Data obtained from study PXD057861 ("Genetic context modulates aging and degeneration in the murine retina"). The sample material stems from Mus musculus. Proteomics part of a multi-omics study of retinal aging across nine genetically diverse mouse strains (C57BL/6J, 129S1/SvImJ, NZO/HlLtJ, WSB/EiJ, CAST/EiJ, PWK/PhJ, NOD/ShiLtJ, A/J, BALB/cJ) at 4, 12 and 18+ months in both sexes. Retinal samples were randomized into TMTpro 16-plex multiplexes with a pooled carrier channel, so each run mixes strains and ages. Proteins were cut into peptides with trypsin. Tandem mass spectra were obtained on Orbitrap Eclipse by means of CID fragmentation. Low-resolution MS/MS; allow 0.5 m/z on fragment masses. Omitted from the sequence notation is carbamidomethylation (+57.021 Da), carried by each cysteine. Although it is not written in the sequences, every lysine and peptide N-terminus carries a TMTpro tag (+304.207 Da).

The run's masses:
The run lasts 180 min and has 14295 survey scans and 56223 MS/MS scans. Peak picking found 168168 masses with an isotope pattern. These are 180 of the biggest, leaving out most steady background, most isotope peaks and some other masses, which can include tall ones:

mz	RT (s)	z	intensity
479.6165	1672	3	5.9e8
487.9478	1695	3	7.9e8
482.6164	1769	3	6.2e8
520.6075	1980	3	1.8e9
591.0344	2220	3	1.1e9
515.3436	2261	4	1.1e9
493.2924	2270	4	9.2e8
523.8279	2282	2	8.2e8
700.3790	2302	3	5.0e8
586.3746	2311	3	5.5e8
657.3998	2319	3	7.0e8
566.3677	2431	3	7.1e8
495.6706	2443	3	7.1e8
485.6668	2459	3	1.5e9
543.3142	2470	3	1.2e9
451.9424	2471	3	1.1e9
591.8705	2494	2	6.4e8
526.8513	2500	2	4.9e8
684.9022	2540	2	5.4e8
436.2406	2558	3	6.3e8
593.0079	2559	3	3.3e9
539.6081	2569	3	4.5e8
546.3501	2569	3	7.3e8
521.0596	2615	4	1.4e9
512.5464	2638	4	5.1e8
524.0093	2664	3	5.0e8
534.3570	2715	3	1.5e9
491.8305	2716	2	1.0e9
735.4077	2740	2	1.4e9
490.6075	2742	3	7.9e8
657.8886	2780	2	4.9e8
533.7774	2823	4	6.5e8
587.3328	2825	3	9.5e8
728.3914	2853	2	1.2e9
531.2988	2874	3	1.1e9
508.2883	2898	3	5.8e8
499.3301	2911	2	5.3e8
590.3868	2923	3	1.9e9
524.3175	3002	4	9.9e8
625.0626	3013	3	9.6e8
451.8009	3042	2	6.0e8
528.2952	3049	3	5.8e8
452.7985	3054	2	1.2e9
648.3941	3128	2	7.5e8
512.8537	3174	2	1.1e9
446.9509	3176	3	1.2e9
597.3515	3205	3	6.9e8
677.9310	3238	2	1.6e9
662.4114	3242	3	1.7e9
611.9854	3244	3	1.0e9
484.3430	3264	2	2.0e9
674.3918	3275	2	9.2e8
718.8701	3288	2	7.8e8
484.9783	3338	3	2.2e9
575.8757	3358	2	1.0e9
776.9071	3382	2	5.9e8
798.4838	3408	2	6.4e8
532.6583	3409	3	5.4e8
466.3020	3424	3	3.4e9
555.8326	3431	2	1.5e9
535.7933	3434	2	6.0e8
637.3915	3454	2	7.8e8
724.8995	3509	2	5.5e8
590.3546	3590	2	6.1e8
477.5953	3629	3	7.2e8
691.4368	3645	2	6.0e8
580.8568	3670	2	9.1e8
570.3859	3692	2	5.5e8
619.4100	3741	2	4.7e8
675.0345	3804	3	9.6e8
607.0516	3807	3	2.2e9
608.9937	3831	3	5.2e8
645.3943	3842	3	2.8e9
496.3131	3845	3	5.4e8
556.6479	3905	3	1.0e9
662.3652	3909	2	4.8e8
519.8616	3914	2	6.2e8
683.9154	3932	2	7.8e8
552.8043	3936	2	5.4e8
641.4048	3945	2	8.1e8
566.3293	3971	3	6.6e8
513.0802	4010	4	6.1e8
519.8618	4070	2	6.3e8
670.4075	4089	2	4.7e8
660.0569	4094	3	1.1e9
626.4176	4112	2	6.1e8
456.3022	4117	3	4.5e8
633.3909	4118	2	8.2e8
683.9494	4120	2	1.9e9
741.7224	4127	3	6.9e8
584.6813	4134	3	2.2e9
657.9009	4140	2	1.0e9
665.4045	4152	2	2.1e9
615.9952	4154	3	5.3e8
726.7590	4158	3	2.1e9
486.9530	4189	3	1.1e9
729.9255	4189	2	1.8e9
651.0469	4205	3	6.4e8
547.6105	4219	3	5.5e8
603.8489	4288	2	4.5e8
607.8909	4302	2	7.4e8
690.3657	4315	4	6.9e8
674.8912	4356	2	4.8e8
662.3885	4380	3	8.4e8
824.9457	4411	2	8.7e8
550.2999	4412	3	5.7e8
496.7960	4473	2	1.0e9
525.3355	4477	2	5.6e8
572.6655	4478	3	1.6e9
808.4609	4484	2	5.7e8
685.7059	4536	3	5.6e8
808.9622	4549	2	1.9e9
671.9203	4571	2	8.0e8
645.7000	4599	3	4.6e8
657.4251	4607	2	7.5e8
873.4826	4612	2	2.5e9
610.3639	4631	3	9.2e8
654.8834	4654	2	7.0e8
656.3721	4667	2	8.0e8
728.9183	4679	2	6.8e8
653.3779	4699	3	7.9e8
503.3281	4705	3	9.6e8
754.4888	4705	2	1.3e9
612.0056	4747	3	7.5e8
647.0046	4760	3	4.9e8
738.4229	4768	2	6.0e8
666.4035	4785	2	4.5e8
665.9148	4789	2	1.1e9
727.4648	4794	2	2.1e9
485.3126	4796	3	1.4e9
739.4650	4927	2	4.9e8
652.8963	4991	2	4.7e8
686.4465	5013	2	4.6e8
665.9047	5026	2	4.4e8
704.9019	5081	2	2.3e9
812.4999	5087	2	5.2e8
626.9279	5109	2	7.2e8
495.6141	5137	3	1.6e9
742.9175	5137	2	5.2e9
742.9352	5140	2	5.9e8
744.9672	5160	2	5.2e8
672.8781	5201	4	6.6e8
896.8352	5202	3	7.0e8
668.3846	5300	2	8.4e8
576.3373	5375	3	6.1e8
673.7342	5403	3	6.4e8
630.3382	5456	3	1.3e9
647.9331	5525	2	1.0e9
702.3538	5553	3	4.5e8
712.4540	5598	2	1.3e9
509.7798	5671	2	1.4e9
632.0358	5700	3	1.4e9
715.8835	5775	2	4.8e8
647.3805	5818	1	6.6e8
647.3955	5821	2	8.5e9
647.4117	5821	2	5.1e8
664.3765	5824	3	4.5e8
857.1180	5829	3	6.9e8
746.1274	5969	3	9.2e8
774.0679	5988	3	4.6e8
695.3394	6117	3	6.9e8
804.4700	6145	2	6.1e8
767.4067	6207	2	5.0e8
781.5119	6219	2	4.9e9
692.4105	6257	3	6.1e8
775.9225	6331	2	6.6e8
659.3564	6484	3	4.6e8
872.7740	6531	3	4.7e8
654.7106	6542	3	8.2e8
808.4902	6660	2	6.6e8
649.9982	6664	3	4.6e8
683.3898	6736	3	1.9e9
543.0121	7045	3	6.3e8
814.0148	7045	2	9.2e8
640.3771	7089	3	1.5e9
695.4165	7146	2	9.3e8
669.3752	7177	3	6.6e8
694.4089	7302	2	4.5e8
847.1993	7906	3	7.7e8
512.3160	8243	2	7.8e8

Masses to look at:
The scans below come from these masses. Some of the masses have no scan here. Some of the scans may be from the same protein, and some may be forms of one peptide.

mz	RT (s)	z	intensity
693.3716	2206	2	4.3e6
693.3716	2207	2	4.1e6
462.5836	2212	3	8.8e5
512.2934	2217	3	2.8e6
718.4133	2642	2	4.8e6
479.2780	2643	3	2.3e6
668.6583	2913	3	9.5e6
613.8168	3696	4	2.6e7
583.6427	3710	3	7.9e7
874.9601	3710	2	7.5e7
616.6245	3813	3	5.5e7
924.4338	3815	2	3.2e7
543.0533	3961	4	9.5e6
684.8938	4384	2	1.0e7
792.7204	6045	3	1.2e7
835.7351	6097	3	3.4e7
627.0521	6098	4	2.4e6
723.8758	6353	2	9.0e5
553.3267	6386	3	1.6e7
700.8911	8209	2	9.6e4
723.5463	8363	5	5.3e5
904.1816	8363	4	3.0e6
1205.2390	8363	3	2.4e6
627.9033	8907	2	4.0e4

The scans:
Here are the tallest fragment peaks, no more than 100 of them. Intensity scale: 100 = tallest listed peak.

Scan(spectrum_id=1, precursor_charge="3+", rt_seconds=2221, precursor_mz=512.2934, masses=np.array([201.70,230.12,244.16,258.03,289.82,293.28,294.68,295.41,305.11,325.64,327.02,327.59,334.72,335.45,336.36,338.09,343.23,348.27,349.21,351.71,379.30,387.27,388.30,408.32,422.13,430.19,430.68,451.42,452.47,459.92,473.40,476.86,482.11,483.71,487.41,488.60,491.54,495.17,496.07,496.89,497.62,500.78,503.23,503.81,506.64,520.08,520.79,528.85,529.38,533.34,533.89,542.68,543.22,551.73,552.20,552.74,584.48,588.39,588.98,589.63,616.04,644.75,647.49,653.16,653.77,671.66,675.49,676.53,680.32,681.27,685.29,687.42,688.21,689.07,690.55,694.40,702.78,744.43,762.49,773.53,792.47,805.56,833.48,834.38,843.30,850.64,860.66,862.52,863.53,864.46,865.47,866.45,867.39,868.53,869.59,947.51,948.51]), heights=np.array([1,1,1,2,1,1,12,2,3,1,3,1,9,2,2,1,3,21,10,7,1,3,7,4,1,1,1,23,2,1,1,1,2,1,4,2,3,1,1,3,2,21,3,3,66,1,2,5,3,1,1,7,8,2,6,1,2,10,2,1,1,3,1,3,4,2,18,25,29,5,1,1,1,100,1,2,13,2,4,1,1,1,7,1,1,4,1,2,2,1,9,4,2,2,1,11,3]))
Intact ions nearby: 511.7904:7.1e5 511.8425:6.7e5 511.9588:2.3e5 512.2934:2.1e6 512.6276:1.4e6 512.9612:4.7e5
Annotation:
m/z 451.42: y1
m/z 588.39: y2
m/z 294.68: y2^2+
m/z 387.27: y4^2+
m/z 675.49: b3
m/z 762.49: b4
m/z 833.48: b5
m/z 947.51: b6
m/z 543.22: b7^2+
m/z 744.43: b4-18
m/z 408.32: b5-18^2+
m/z 487.41: a2
m/z 506.64: prec-18^3+
m/z 452.47: y1 M+1
m/z 834.38: b5 M+1
m/z 948.51: b6 M+1
Top candidate: PICSANHK (prob. 0.95)
Source protein: Beta-crystallin A1 (Cryba1, P02525)

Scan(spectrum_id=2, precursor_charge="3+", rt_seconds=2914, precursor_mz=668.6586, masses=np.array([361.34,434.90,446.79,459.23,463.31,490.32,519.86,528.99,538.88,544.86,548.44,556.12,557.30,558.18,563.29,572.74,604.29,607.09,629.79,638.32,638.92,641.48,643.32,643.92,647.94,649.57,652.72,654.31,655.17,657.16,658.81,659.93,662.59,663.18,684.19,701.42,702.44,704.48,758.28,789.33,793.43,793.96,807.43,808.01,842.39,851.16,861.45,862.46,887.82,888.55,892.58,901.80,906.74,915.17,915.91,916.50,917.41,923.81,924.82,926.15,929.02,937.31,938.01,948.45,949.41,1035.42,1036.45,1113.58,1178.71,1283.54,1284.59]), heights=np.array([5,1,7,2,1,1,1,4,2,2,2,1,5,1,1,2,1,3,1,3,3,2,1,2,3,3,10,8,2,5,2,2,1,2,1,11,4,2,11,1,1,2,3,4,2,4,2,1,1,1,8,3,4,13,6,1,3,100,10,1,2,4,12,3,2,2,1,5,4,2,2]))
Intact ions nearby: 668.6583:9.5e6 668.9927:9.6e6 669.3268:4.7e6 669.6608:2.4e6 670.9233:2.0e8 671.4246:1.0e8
Annotation:
m/z 701.42: y6
m/z 861.45: y7
m/z 948.45: y8
m/z 1035.42: y9
m/z 361.34: b3^2+
m/z 528.99: b6^2+
m/z 652.72: b8^2+
m/z 758.28: b10^2+
m/z 807.43: b11^2+
m/z 851.16: b12^2+
m/z 915.17: b13^2+
m/z 702.44: y6 M+1
m/z 862.46: y7 M+1
m/z 949.41: y8 M+1
m/z 1036.45: y9 M+1
Top candidate: RMEFTSSCPNVSER (prob. 0.99)
Source protein: Beta-crystallin A1 (Cryba1, P02525)

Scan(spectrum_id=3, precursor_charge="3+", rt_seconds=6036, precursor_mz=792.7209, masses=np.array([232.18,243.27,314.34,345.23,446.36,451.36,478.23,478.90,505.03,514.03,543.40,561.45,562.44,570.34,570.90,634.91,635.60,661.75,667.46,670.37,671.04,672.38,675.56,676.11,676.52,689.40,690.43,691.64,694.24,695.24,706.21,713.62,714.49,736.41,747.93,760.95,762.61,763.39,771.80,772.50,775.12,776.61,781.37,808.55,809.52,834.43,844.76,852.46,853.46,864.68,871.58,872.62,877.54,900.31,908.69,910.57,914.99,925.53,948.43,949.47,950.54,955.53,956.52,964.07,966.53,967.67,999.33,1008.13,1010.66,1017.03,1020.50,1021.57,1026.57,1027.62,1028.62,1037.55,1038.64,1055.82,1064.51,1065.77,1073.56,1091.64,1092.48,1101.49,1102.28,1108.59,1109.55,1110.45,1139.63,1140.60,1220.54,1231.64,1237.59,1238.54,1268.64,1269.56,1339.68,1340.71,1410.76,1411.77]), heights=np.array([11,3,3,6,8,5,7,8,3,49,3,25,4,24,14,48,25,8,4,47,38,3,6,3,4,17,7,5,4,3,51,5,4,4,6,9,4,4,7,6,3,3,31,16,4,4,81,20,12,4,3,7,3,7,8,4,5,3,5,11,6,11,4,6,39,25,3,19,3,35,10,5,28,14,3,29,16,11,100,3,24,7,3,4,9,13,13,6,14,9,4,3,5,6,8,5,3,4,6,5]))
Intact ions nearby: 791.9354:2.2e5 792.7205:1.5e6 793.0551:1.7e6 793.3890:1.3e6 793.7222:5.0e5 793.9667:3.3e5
Annotation:
m/z 232.18: y2
m/z 446.36: y4
m/z 561.45: y5
m/z 689.40: y6
m/z 852.46: y7
m/z 966.53: y8
m/z 1037.55: y9
m/z 1108.59: y10
m/z 1237.59: y11
m/z 808.55: b4
m/z 955.53: b5
m/z 1026.57: b6
m/z 514.03: b6^2+
m/z 1139.63: b7
m/z 570.34: b7^2+
m/z 1268.64: b8
m/z 634.91: b8^2+
m/z 1339.68: b9
m/z 670.37: b9^2+
m/z 1410.76: b10
m/z 706.21: b10^2+
m/z 844.76: b12^2+
m/z 543.40: y5-18
m/z 672.38: y6-17
m/z 834.43: y7-18
m/z 949.47: y8-17
m/z 1020.50: y9-17
m/z 562.44: y5 M+1
m/z 690.43: y6 M+1
m/z 809.52: b4 M+1
m/z 853.46: y7 M+1
m/z 950.54: y8-17 M+1
m/z 956.52: b5 M+1
m/z 967.67: y8 M+1
m/z 1021.57: y9-17 M+1
m/z 1027.62: b6 M+1
m/z 1038.64: y9 M+1
m/z 1140.60: b7 M+1
m/z 1269.56: b8 M+1
m/z 1411.77: b10 M+1
Top candidate: MEENFALEAANYQDTIGR (prob. 0.99)
Source protein: Vimentin (Vim, P20152)

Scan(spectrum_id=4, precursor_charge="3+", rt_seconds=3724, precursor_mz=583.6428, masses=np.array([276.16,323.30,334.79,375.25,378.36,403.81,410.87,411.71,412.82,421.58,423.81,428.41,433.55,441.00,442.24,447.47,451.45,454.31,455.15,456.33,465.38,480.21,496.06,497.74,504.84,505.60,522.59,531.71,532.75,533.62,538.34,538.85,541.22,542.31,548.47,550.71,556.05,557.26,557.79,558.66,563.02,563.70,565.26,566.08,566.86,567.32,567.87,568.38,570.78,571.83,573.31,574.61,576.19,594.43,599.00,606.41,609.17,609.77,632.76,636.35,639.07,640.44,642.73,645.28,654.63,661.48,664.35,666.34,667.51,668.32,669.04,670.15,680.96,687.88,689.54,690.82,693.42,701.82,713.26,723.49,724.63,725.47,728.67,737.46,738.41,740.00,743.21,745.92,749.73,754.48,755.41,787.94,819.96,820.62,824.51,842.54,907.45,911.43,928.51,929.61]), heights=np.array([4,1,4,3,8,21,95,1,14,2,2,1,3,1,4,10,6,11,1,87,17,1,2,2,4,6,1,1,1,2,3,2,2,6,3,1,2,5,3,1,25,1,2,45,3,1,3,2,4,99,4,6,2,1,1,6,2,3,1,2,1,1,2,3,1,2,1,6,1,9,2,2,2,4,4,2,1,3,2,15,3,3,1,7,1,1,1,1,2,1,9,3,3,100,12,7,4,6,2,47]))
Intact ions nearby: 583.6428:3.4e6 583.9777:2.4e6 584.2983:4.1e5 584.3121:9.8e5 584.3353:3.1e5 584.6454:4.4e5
Annotation:
m/z 276.16: y2
m/z 375.25: y3
m/z 538.34: y4
m/z 666.34: y6
m/z 723.49: y7
m/z 820.62: y8
m/z 410.87: y8^2+
m/z 907.45: y9
m/z 454.31: y9^2+
m/z 668.32: b3
m/z 755.41: b4
m/z 842.54: b5
m/z 929.61: b6
m/z 465.38: b6^2+
m/z 824.51: b5-18
m/z 667.51: y6 M+1
m/z 724.63: y7 M+1
Top candidate: SLYSSSPGGAYVTR (prob. 0.99)
Source protein: Vimentin (Vim, P20152)

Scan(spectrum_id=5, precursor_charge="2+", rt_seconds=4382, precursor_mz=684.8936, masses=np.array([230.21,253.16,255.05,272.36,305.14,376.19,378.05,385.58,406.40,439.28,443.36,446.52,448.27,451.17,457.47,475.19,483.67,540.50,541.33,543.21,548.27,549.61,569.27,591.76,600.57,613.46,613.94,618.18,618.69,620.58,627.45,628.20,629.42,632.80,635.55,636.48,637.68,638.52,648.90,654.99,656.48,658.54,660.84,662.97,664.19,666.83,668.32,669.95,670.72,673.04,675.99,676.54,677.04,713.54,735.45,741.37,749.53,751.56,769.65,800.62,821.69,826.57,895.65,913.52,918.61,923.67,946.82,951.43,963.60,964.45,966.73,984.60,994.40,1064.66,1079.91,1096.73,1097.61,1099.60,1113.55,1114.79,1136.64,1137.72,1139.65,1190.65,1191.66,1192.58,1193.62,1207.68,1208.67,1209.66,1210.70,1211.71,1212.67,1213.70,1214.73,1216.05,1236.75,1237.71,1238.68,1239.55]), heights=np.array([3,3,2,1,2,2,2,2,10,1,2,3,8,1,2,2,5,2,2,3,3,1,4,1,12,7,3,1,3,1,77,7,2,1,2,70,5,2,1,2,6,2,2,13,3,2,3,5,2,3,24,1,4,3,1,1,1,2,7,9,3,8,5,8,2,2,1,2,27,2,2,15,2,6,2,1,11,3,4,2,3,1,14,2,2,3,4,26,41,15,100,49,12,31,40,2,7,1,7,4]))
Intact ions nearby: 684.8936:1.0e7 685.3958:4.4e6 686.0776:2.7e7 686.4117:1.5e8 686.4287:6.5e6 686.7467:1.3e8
Annotation:
m/z 600.57: y6
m/z 713.54: y7
m/z 800.62: y8
m/z 963.60: y9
m/z 406.40: b1
m/z 569.27: b2
m/z 656.48: b3
m/z 769.65: b4
m/z 826.57: b5
m/z 913.52: b6
m/z 984.60: b7
m/z 1097.61: b8
m/z 627.45: b9^2+
m/z 751.56: b4-18
m/z 895.65: b6-18
m/z 966.73: b7-18
m/z 1236.75: b9-17
m/z 675.99: prec-18^2+
m/z 964.45: y9 M+1
m/z 1237.71: b9-17 M+1
Top candidate: TYSLGSALRP (prob. 0.99)
Source protein: Vimentin (Vim, P20152)

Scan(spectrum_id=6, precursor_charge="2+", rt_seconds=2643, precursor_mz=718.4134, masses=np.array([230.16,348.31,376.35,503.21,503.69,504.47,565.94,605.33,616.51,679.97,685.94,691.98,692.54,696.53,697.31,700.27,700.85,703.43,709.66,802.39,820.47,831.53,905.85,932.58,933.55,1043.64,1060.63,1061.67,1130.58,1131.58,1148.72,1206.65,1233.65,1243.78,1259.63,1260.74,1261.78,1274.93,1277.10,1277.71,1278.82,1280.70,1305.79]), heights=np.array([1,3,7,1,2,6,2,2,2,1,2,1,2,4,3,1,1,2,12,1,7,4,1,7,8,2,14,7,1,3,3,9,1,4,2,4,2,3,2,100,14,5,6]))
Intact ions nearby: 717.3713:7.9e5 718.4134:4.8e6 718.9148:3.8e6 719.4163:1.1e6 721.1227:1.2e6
Annotation:
m/z 831.53: y7
m/z 932.58: y8
m/z 1060.63: y9
m/z 376.35: b1
m/z 504.47: b2
m/z 605.33: b3
m/z 692.54: b4
m/z 820.47: b5
m/z 933.55: b6
m/z 1061.67: b7
m/z 1148.72: b8
m/z 1131.58: b8-17
m/z 1243.78: b9-18
m/z 348.31: a1
m/z 709.66: prec-18^2+
Top candidate: AQTSQIQSIR (prob. 0.99)
Source protein: Beta-crystallin A1 (Cryba1, P02525)

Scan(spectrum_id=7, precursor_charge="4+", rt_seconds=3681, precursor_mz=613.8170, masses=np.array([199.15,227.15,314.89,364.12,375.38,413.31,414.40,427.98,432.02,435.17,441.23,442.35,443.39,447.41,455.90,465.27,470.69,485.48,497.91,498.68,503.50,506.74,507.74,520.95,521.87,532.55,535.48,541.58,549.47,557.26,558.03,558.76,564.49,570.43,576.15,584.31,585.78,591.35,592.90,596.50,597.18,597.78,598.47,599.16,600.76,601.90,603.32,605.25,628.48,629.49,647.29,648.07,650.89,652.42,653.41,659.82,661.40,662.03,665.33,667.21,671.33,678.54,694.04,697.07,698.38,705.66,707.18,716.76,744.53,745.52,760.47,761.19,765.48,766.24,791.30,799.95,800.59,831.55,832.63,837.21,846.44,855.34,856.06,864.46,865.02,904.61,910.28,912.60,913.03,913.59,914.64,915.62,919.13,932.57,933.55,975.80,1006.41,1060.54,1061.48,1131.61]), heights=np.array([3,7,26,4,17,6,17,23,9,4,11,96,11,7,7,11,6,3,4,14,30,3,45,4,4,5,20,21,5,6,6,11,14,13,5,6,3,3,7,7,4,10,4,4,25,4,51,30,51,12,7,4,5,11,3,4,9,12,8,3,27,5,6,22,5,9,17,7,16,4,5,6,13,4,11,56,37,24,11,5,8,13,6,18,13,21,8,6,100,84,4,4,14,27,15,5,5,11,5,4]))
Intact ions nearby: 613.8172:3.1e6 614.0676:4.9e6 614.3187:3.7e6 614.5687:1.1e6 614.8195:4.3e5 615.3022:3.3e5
Against scan 6, the neutral mass is about 1016.43 Da heavier. Shared peaks include that scan's y7, y8 and y9.
Annotation:
m/z 375.38: y3
m/z 503.50: y4
m/z 744.53: y6
m/z 831.55: y7
m/z 932.57: y8
m/z 1060.54: y9
m/z 1131.61: y10
m/z 678.54: y12^2+
m/z 707.18: y13^2+
m/z 799.95: y14^2+
m/z 864.46: y15^2+
m/z 913.03: y16^2+
m/z 671.33: y17^3+
m/z 442.35: b1
m/z 628.48: b2
m/z 314.89: b2^2+
m/z 427.98: b4^2+
m/z 592.90: b7^2+
m/z 661.40: b8^2+
m/z 697.07: b9^2+
m/z 507.74: b10^3+
m/z 919.13: b13^2+
m/z 598.47: y5-18
m/z 414.40: a1
m/z 443.39: b1 M+1
m/z 629.49: b2 M+1
m/z 745.52: y6 M+1
m/z 832.63: y7 M+1
m/z 933.55: y8 M+1
m/z 1061.48: y9 M+1
Top candidate: HWPEWGSHAQTSQIQSIR (prob. 0.99)
Source protein: Beta-crystallin A1 (Cryba1, P02525)

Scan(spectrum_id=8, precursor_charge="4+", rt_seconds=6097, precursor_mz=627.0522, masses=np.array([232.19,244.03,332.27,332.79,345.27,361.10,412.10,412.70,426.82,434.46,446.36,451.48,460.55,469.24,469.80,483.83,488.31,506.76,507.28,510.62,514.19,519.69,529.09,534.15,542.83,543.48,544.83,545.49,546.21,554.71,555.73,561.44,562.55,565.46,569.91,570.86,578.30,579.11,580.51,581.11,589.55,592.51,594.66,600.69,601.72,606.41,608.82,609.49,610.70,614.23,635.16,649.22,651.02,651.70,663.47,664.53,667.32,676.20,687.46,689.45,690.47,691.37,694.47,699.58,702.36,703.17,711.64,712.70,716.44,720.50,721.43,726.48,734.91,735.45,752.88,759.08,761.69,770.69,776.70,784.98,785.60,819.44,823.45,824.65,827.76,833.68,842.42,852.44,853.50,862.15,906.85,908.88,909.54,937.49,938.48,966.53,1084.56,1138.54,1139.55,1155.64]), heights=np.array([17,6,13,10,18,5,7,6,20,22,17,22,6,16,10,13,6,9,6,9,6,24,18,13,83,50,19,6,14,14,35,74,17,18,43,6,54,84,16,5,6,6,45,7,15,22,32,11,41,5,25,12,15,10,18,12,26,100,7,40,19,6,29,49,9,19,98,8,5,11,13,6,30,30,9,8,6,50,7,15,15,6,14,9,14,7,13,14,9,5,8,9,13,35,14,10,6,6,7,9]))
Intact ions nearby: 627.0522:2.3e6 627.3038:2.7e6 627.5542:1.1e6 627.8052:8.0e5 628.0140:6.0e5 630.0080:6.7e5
Against scan 3, this peptide measures about 129.04 Da heavier. Shared peaks include that scan's y2, y4, y5, y6, y7 and y8. Shifted by that mass, divided by the ion's charge: scan 3's b4 to 937.49 (b5 here), b5 to 1084.56 (b6 here), b6 to 1155.64 (b7 here), b8^2+ to 699.58 (b9^2+ here), b9^2+ to 734.91 (b10^2+ here).
Annotation:
m/z 232.19: y2
m/z 446.36: y4
m/z 561.44: y5
m/z 689.45: y6
m/z 852.44: y7
m/z 426.82: y7^2+
m/z 966.53: y8
m/z 483.83: y8^2+
m/z 519.69: y9^2+
m/z 676.20: y12^2+
m/z 711.64: y13^2+
m/z 784.98: y14^2+
m/z 906.85: y16^2+
m/z 434.46: b1
m/z 565.46: b2
m/z 694.47: b3
m/z 823.45: b4
m/z 937.49: b5
m/z 1084.56: b6
m/z 1155.64: b7
m/z 699.58: b9^2+
m/z 734.91: b10^2+
m/z 770.69: b11^2+
m/z 827.76: b12^2+
m/z 1138.54: b7-17
m/z 345.27: y3 or y6^2+
m/z 562.55: y5 M+1
m/z 690.47: y6 M+1
m/z 853.50: y7 M+1
m/z 938.48: b5 M+1
Top candidate: EMEENFALEAANYQDTIGR (prob. 0.99)
Source protein: Vimentin (Vim, P20152)

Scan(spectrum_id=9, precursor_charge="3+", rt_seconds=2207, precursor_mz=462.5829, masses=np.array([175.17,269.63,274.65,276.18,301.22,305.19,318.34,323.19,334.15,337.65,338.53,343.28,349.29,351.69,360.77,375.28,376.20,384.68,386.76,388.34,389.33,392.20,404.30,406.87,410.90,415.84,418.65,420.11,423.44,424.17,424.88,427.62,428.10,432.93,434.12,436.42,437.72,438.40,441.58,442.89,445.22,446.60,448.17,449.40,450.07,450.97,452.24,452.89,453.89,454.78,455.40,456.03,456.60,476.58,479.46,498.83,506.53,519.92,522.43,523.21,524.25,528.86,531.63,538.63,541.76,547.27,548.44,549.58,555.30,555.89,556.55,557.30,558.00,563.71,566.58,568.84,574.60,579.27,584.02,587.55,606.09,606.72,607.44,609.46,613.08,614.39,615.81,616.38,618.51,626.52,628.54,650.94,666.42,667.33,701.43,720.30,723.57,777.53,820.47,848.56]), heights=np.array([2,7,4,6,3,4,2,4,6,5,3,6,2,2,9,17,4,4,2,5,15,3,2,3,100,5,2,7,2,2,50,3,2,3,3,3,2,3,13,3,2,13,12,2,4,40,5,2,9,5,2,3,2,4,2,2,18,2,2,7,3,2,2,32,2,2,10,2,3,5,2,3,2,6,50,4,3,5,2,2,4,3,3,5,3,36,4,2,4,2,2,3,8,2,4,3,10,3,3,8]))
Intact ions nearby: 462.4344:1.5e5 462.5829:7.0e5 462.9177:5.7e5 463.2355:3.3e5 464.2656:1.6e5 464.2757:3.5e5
Against scan 4, the neutral mass is about 363.18 Da lighter. Shared peaks include scan 4's y2, y3, y6, y7, y8 and y8^2+. Moved by the same mass: that scan's b6 to 566.58 (b3 here).
Annotation:
m/z 276.18: y2
m/z 375.28: y3
m/z 609.46: y5
m/z 666.42: y6
m/z 723.57: y7
m/z 820.47: y8
m/z 410.90: y8^2+
m/z 566.58: b3
m/z 360.77: b5^2+
m/z 777.53: b6
m/z 389.33: b6^2+
m/z 848.56: b7
m/z 424.88: b7^2+
m/z 506.53: b8^2+
m/z 548.44: b3-18
m/z 538.63: y4 or a3
m/z 376.20: y3 M+1
m/z 549.58: b3-18 M+1
m/z 667.33: y6 M+1
Top candidate: SSSPGGAYVTR (prob. 0.99)
Source protein: Vimentin (Vim, P20152)

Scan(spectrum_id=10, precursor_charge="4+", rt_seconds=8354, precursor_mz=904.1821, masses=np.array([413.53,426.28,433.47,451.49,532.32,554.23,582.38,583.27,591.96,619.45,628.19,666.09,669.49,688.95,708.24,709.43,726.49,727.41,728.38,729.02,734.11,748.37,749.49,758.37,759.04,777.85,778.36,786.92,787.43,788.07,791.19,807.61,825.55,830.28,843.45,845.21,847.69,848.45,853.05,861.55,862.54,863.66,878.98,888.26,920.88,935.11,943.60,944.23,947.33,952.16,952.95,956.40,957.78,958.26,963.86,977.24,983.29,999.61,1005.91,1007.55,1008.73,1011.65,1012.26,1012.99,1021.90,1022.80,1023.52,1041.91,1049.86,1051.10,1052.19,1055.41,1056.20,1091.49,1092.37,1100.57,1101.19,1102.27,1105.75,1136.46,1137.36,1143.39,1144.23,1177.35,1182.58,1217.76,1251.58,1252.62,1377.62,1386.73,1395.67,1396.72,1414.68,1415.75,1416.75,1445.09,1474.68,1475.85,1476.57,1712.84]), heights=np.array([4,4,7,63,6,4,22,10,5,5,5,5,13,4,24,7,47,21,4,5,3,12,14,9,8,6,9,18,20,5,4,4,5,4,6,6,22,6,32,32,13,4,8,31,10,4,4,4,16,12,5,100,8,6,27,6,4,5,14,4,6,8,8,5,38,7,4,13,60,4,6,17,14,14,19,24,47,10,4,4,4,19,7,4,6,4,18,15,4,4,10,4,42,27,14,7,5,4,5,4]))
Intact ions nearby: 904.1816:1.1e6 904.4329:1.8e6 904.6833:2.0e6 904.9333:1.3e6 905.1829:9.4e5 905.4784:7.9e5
Annotation:
m/z 451.49: y1
m/z 582.38: y2
m/z 669.49: y3
m/z 726.49: y4
m/z 825.55: y5
m/z 1182.58: y8
m/z 591.96: y8^2+
m/z 758.37: y10^2+
m/z 786.92: y11^2+
m/z 888.26: y13^2+
m/z 952.16: y14^2+
m/z 1008.73: y15^2+
m/z 1052.19: y16^2+
m/z 1100.57: y17^2+
m/z 619.45: b2
m/z 748.37: b3
m/z 861.55: b4
m/z 1251.58: b7
m/z 1414.68: b8
m/z 920.88: b12^2+
m/z 956.40: b13^2+
m/z 1021.90: b14^2+
m/z 1049.86: b15^2+
m/z 1143.39: b16^2+
m/z 807.61: y5-18
m/z 878.98: y13-18^2+
m/z 583.27: y2 M+1
m/z 727.41: y4 M+1
m/z 862.54: b4 M+1
m/z 1252.62: b7 M+1
m/z 1415.75: b8 M+1
Top candidate: QWEICDDYPSLQAMGWFNNEVGSMK (prob. 0.99)
Source protein: Beta-crystallin A1 (Cryba1, P02525)

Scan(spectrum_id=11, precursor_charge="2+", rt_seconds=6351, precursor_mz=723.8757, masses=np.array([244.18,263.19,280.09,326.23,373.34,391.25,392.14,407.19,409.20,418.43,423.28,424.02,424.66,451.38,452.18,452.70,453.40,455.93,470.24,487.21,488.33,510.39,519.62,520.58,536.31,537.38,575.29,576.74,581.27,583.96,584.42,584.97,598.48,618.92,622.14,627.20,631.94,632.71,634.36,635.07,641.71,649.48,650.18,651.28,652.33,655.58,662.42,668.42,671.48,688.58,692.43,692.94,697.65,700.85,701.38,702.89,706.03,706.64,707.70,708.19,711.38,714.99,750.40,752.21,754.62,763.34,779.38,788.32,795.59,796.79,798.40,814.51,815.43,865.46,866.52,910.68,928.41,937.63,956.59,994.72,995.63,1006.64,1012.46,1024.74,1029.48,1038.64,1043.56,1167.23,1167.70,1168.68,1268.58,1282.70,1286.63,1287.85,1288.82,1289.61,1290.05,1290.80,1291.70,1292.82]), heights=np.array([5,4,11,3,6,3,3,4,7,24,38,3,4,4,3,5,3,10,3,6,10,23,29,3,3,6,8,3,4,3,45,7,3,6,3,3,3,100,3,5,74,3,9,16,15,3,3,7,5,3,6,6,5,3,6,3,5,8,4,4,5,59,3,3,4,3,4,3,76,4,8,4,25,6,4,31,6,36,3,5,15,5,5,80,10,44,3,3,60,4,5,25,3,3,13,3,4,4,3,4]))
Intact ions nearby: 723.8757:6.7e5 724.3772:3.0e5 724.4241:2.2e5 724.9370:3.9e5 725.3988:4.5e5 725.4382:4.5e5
Annotation:
m/z 280.09: y2
m/z 409.20: y3
m/z 537.38: y4
m/z 652.33: y5
m/z 815.43: y6
m/z 928.41: y7
m/z 1029.48: y8
m/z 418.43: b1
m/z 519.62: b2
m/z 632.71: b3
m/z 795.59: b4
m/z 910.68: b5
m/z 1038.64: b6
m/z 1167.70: b7
m/z 263.19: y2-17
m/z 391.25: y3-18
m/z 634.36: y5-18
m/z 798.40: y6-17
m/z 714.99: prec-18^2+
m/z 520.58: b2 M+1
m/z 796.79: b4 M+1
m/z 1168.68: b7 M+1
Top candidate: ITIYDQENF (prob. 0.99)
Source protein: Beta-crystallin A1 (Cryba1, P02525)

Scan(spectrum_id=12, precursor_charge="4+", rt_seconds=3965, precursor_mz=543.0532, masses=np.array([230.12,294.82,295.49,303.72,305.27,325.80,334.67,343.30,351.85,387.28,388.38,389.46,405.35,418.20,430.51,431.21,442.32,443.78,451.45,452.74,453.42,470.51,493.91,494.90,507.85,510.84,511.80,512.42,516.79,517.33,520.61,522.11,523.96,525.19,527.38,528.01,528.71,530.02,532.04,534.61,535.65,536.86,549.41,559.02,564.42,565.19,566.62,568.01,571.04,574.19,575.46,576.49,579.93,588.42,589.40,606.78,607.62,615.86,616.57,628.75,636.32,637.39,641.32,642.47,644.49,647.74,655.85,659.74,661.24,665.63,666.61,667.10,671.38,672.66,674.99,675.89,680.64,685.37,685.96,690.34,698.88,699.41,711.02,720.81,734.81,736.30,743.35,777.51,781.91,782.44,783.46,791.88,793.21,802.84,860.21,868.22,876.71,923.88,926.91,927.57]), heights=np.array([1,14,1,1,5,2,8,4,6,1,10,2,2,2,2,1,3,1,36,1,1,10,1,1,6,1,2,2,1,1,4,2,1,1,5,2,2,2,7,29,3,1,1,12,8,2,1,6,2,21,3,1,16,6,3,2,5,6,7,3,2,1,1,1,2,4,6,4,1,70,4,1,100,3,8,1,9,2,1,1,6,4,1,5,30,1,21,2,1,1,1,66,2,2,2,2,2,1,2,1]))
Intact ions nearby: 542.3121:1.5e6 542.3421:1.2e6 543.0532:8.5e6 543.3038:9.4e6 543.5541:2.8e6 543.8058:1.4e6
Against scan 1, this peptide measures about 634.33 Da heavier. Recurring here: scan 1's y1, y2 and y2^2+.
Annotation:
m/z 451.45: y1
m/z 588.42: y2
m/z 294.82: y2^2+
m/z 615.86: y8^2+
m/z 636.32: b3
m/z 470.51: b5^2+
m/z 575.46: b7^2+
m/z 698.88: b9^2+
m/z 734.81: b10^2+
m/z 791.88: b11^2+
m/z 589.40: y2 M+1
m/z 637.39: b3 M+1
Top candidate: LMSFRPICSANHK (prob. 0.99)
Source protein: Beta-crystallin A1 (Cryba1, P02525)

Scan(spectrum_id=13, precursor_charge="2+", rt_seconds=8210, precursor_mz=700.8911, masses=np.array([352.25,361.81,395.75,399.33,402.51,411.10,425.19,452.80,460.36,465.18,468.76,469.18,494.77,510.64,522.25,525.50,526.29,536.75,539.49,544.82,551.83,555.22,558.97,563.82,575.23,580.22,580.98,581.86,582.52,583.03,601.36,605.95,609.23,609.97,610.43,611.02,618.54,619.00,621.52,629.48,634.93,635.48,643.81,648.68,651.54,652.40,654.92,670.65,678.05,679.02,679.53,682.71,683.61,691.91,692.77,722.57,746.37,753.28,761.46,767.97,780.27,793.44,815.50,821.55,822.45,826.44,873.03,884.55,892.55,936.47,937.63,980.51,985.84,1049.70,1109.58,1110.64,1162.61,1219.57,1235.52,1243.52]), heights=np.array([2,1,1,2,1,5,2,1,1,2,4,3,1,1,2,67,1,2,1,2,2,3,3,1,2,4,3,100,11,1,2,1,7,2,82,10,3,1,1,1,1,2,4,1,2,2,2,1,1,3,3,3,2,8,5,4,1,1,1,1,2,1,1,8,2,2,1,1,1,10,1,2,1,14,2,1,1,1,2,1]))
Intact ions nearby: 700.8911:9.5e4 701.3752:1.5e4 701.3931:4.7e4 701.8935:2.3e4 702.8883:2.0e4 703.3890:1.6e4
Annotation:
m/z 580.22: y5
m/z 679.53: y6
m/z 826.44: y7
m/z 575.23: b3
m/z 722.57: b4
m/z 821.55: b5
m/z 936.47: b6
m/z 1049.70: b7
m/z 691.91: prec-18^2+
m/z 822.45: b5 M+1
m/z 937.63: b6 M+1
Top candidate: AAQFVDLLGY (prob. 0.90)
Source protein: E3 ubiquitin-protein ligase UBR4 (Ubr4, A2AN08)

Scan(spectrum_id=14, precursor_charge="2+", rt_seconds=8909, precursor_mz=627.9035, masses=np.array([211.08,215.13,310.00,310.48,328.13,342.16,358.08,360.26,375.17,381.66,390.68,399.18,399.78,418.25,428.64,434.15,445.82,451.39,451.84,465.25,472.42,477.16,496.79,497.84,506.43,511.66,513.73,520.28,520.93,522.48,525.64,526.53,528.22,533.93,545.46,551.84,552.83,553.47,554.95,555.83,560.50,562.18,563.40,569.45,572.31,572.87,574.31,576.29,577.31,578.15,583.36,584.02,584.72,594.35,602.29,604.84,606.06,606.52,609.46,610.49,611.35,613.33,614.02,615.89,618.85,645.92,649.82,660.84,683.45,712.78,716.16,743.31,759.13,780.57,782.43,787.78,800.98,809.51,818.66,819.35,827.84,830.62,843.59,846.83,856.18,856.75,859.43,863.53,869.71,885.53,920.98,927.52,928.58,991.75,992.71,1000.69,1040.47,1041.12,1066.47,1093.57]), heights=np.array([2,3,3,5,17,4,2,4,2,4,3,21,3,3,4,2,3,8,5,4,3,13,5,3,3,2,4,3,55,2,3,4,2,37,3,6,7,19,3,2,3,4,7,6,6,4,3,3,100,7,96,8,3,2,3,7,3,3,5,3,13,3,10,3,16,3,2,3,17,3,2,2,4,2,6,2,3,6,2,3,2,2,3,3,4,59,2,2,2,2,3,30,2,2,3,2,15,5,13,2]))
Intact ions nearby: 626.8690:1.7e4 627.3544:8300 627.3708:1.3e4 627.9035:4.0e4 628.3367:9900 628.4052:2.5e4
Annotation:
m/z 399.18: y4
m/z 418.25: b1
m/z 743.31: b4
m/z 856.75: b5
m/z 1066.47: b7
m/z 618.85: prec-18^2+
Top candidate: IDLPLPIVA (prob. 0.50) or anything else (prob. 0.50)
Source protein: E3 ubiquitin-protein ligase UBR4 (Ubr4, A2AN08), if the peptide is right

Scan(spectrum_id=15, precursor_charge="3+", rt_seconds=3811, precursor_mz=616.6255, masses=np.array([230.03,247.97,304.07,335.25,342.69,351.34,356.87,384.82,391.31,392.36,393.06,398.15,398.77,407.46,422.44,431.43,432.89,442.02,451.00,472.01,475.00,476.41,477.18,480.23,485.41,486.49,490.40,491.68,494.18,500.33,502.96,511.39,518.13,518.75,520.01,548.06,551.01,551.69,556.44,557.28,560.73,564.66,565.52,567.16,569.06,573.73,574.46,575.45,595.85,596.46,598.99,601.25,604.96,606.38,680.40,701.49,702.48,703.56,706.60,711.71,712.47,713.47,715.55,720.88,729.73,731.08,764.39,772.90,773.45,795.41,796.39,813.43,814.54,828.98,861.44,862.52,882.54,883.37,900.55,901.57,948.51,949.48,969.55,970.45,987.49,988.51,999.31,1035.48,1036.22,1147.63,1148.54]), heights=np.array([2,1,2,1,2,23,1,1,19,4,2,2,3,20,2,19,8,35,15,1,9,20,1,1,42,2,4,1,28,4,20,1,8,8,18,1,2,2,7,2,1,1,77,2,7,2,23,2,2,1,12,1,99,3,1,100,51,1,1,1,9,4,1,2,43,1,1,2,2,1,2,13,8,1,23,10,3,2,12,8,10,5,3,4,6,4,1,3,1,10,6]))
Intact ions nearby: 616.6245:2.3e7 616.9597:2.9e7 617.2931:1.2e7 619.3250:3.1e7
Relative to scan 2, this peptide measures about 156.10 Da lighter. Recurring here: that scan's y6, y7, y8 and y9. Shifted by that mass, divided by the ion's charge: scan 2's b6^2+ to 451.00 (b5^2+ here), b8^2+ to 574.46 (b7^2+ here), b11^2+ to 729.73 (b10^2+ here), b12^2+ to 772.90 (b11^2+ here).
Annotation:
m/z 391.31: y3
m/z 490.40: y4
m/z 701.49: y6
m/z 351.34: y6^2+
m/z 861.44: y7
m/z 431.43: y7^2+
m/z 948.51: y8
m/z 475.00: y8^2+
m/z 1035.48: y9
m/z 569.06: y10^2+
m/z 712.47: b3
m/z 813.43: b4
m/z 407.46: b4^2+
m/z 900.55: b5
m/z 451.00: b5^2+
m/z 987.49: b6
m/z 494.18: b6^2+
m/z 1147.63: b7
m/z 574.46: b7^2+
m/z 729.73: b10^2+
m/z 772.90: b11^2+
m/z 882.54: b5-18
m/z 969.55: b6-18
m/z 485.41: b6-18^2+
m/z 565.52: b7-18^2+ or b2
m/z 392.36: y3 M+1
m/z 702.48: y6 M+1
m/z 713.47: b3 M+1
m/z 814.54: b4 M+1
m/z 862.52: y7 M+1
m/z 883.37: b5-18 M+1
m/z 901.57: b5 M+1
m/z 949.48: y8 M+1
m/z 988.51: b6 M+1
m/z 1148.54: b7 M+1
Top candidate: MEFTSSCPNVSER (prob. 0.99)
Source protein: Beta-crystallin A1 (Cryba1, P02525)

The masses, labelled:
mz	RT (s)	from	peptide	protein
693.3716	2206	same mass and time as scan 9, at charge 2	SSSPGGAYVTR	Vim
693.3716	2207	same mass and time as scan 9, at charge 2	SSSPGGAYVTR	Vim
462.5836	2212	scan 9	SSSPGGAYVTR	Vim
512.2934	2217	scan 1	PICSANHK	Cryba1
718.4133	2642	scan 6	AQTSQIQSIR	Cryba1
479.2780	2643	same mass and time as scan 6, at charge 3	AQTSQIQSIR	Cryba1
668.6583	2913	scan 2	RMEFTSSCPNVSER	Cryba1
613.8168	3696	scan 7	HWPEWGSHAQTSQIQSIR	Cryba1
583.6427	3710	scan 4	SLYSSSPGGAYVTR	Vim
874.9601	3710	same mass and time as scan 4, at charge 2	SLYSSSPGGAYVTR	Vim
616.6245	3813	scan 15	MEFTSSCPNVSER	Cryba1
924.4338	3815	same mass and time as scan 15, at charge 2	MEFTSSCPNVSER	Cryba1
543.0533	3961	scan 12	LMSFRPICSANHK	Cryba1
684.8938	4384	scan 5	TYSLGSALRP	Vim
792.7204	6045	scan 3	MEENFALEAANYQDTIGR	Vim
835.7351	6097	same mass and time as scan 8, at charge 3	EMEENFALEAANYQDTIGR	Vim
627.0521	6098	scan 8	EMEENFALEAANYQDTIGR	Vim
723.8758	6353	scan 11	ITIYDQENF	Cryba1
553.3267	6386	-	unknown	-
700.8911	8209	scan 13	AAQFVDLLGY	Ubr4
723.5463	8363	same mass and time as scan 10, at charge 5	QWEICDDYPSLQAMGWFNNEVGSMK	Cryba1
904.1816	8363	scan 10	QWEICDDYPSLQAMGWFNNEVGSMK	Cryba1
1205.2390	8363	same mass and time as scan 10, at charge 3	QWEICDDYPSLQAMGWFNNEVGSMK	Cryba1
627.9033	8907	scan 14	IDLPLPIVA (only a guess)	Ubr4, if the peptide is right

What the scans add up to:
- Scans 1, 2, 6, 7, 10, 11, 12 and 15: 8 peptides of Beta-crystallin A1 (Cryba1, P02525). These scans cover residues 16-24, 28-41, 93-105, 121-145 and 177-194 of its 198 residues.
- Scans 3, 4, 5, 8 and 9: 5 peptides of Vimentin (Vim, P20152). These scans cover residues 37-46, 51-64 and 346-364 of its 466 residues.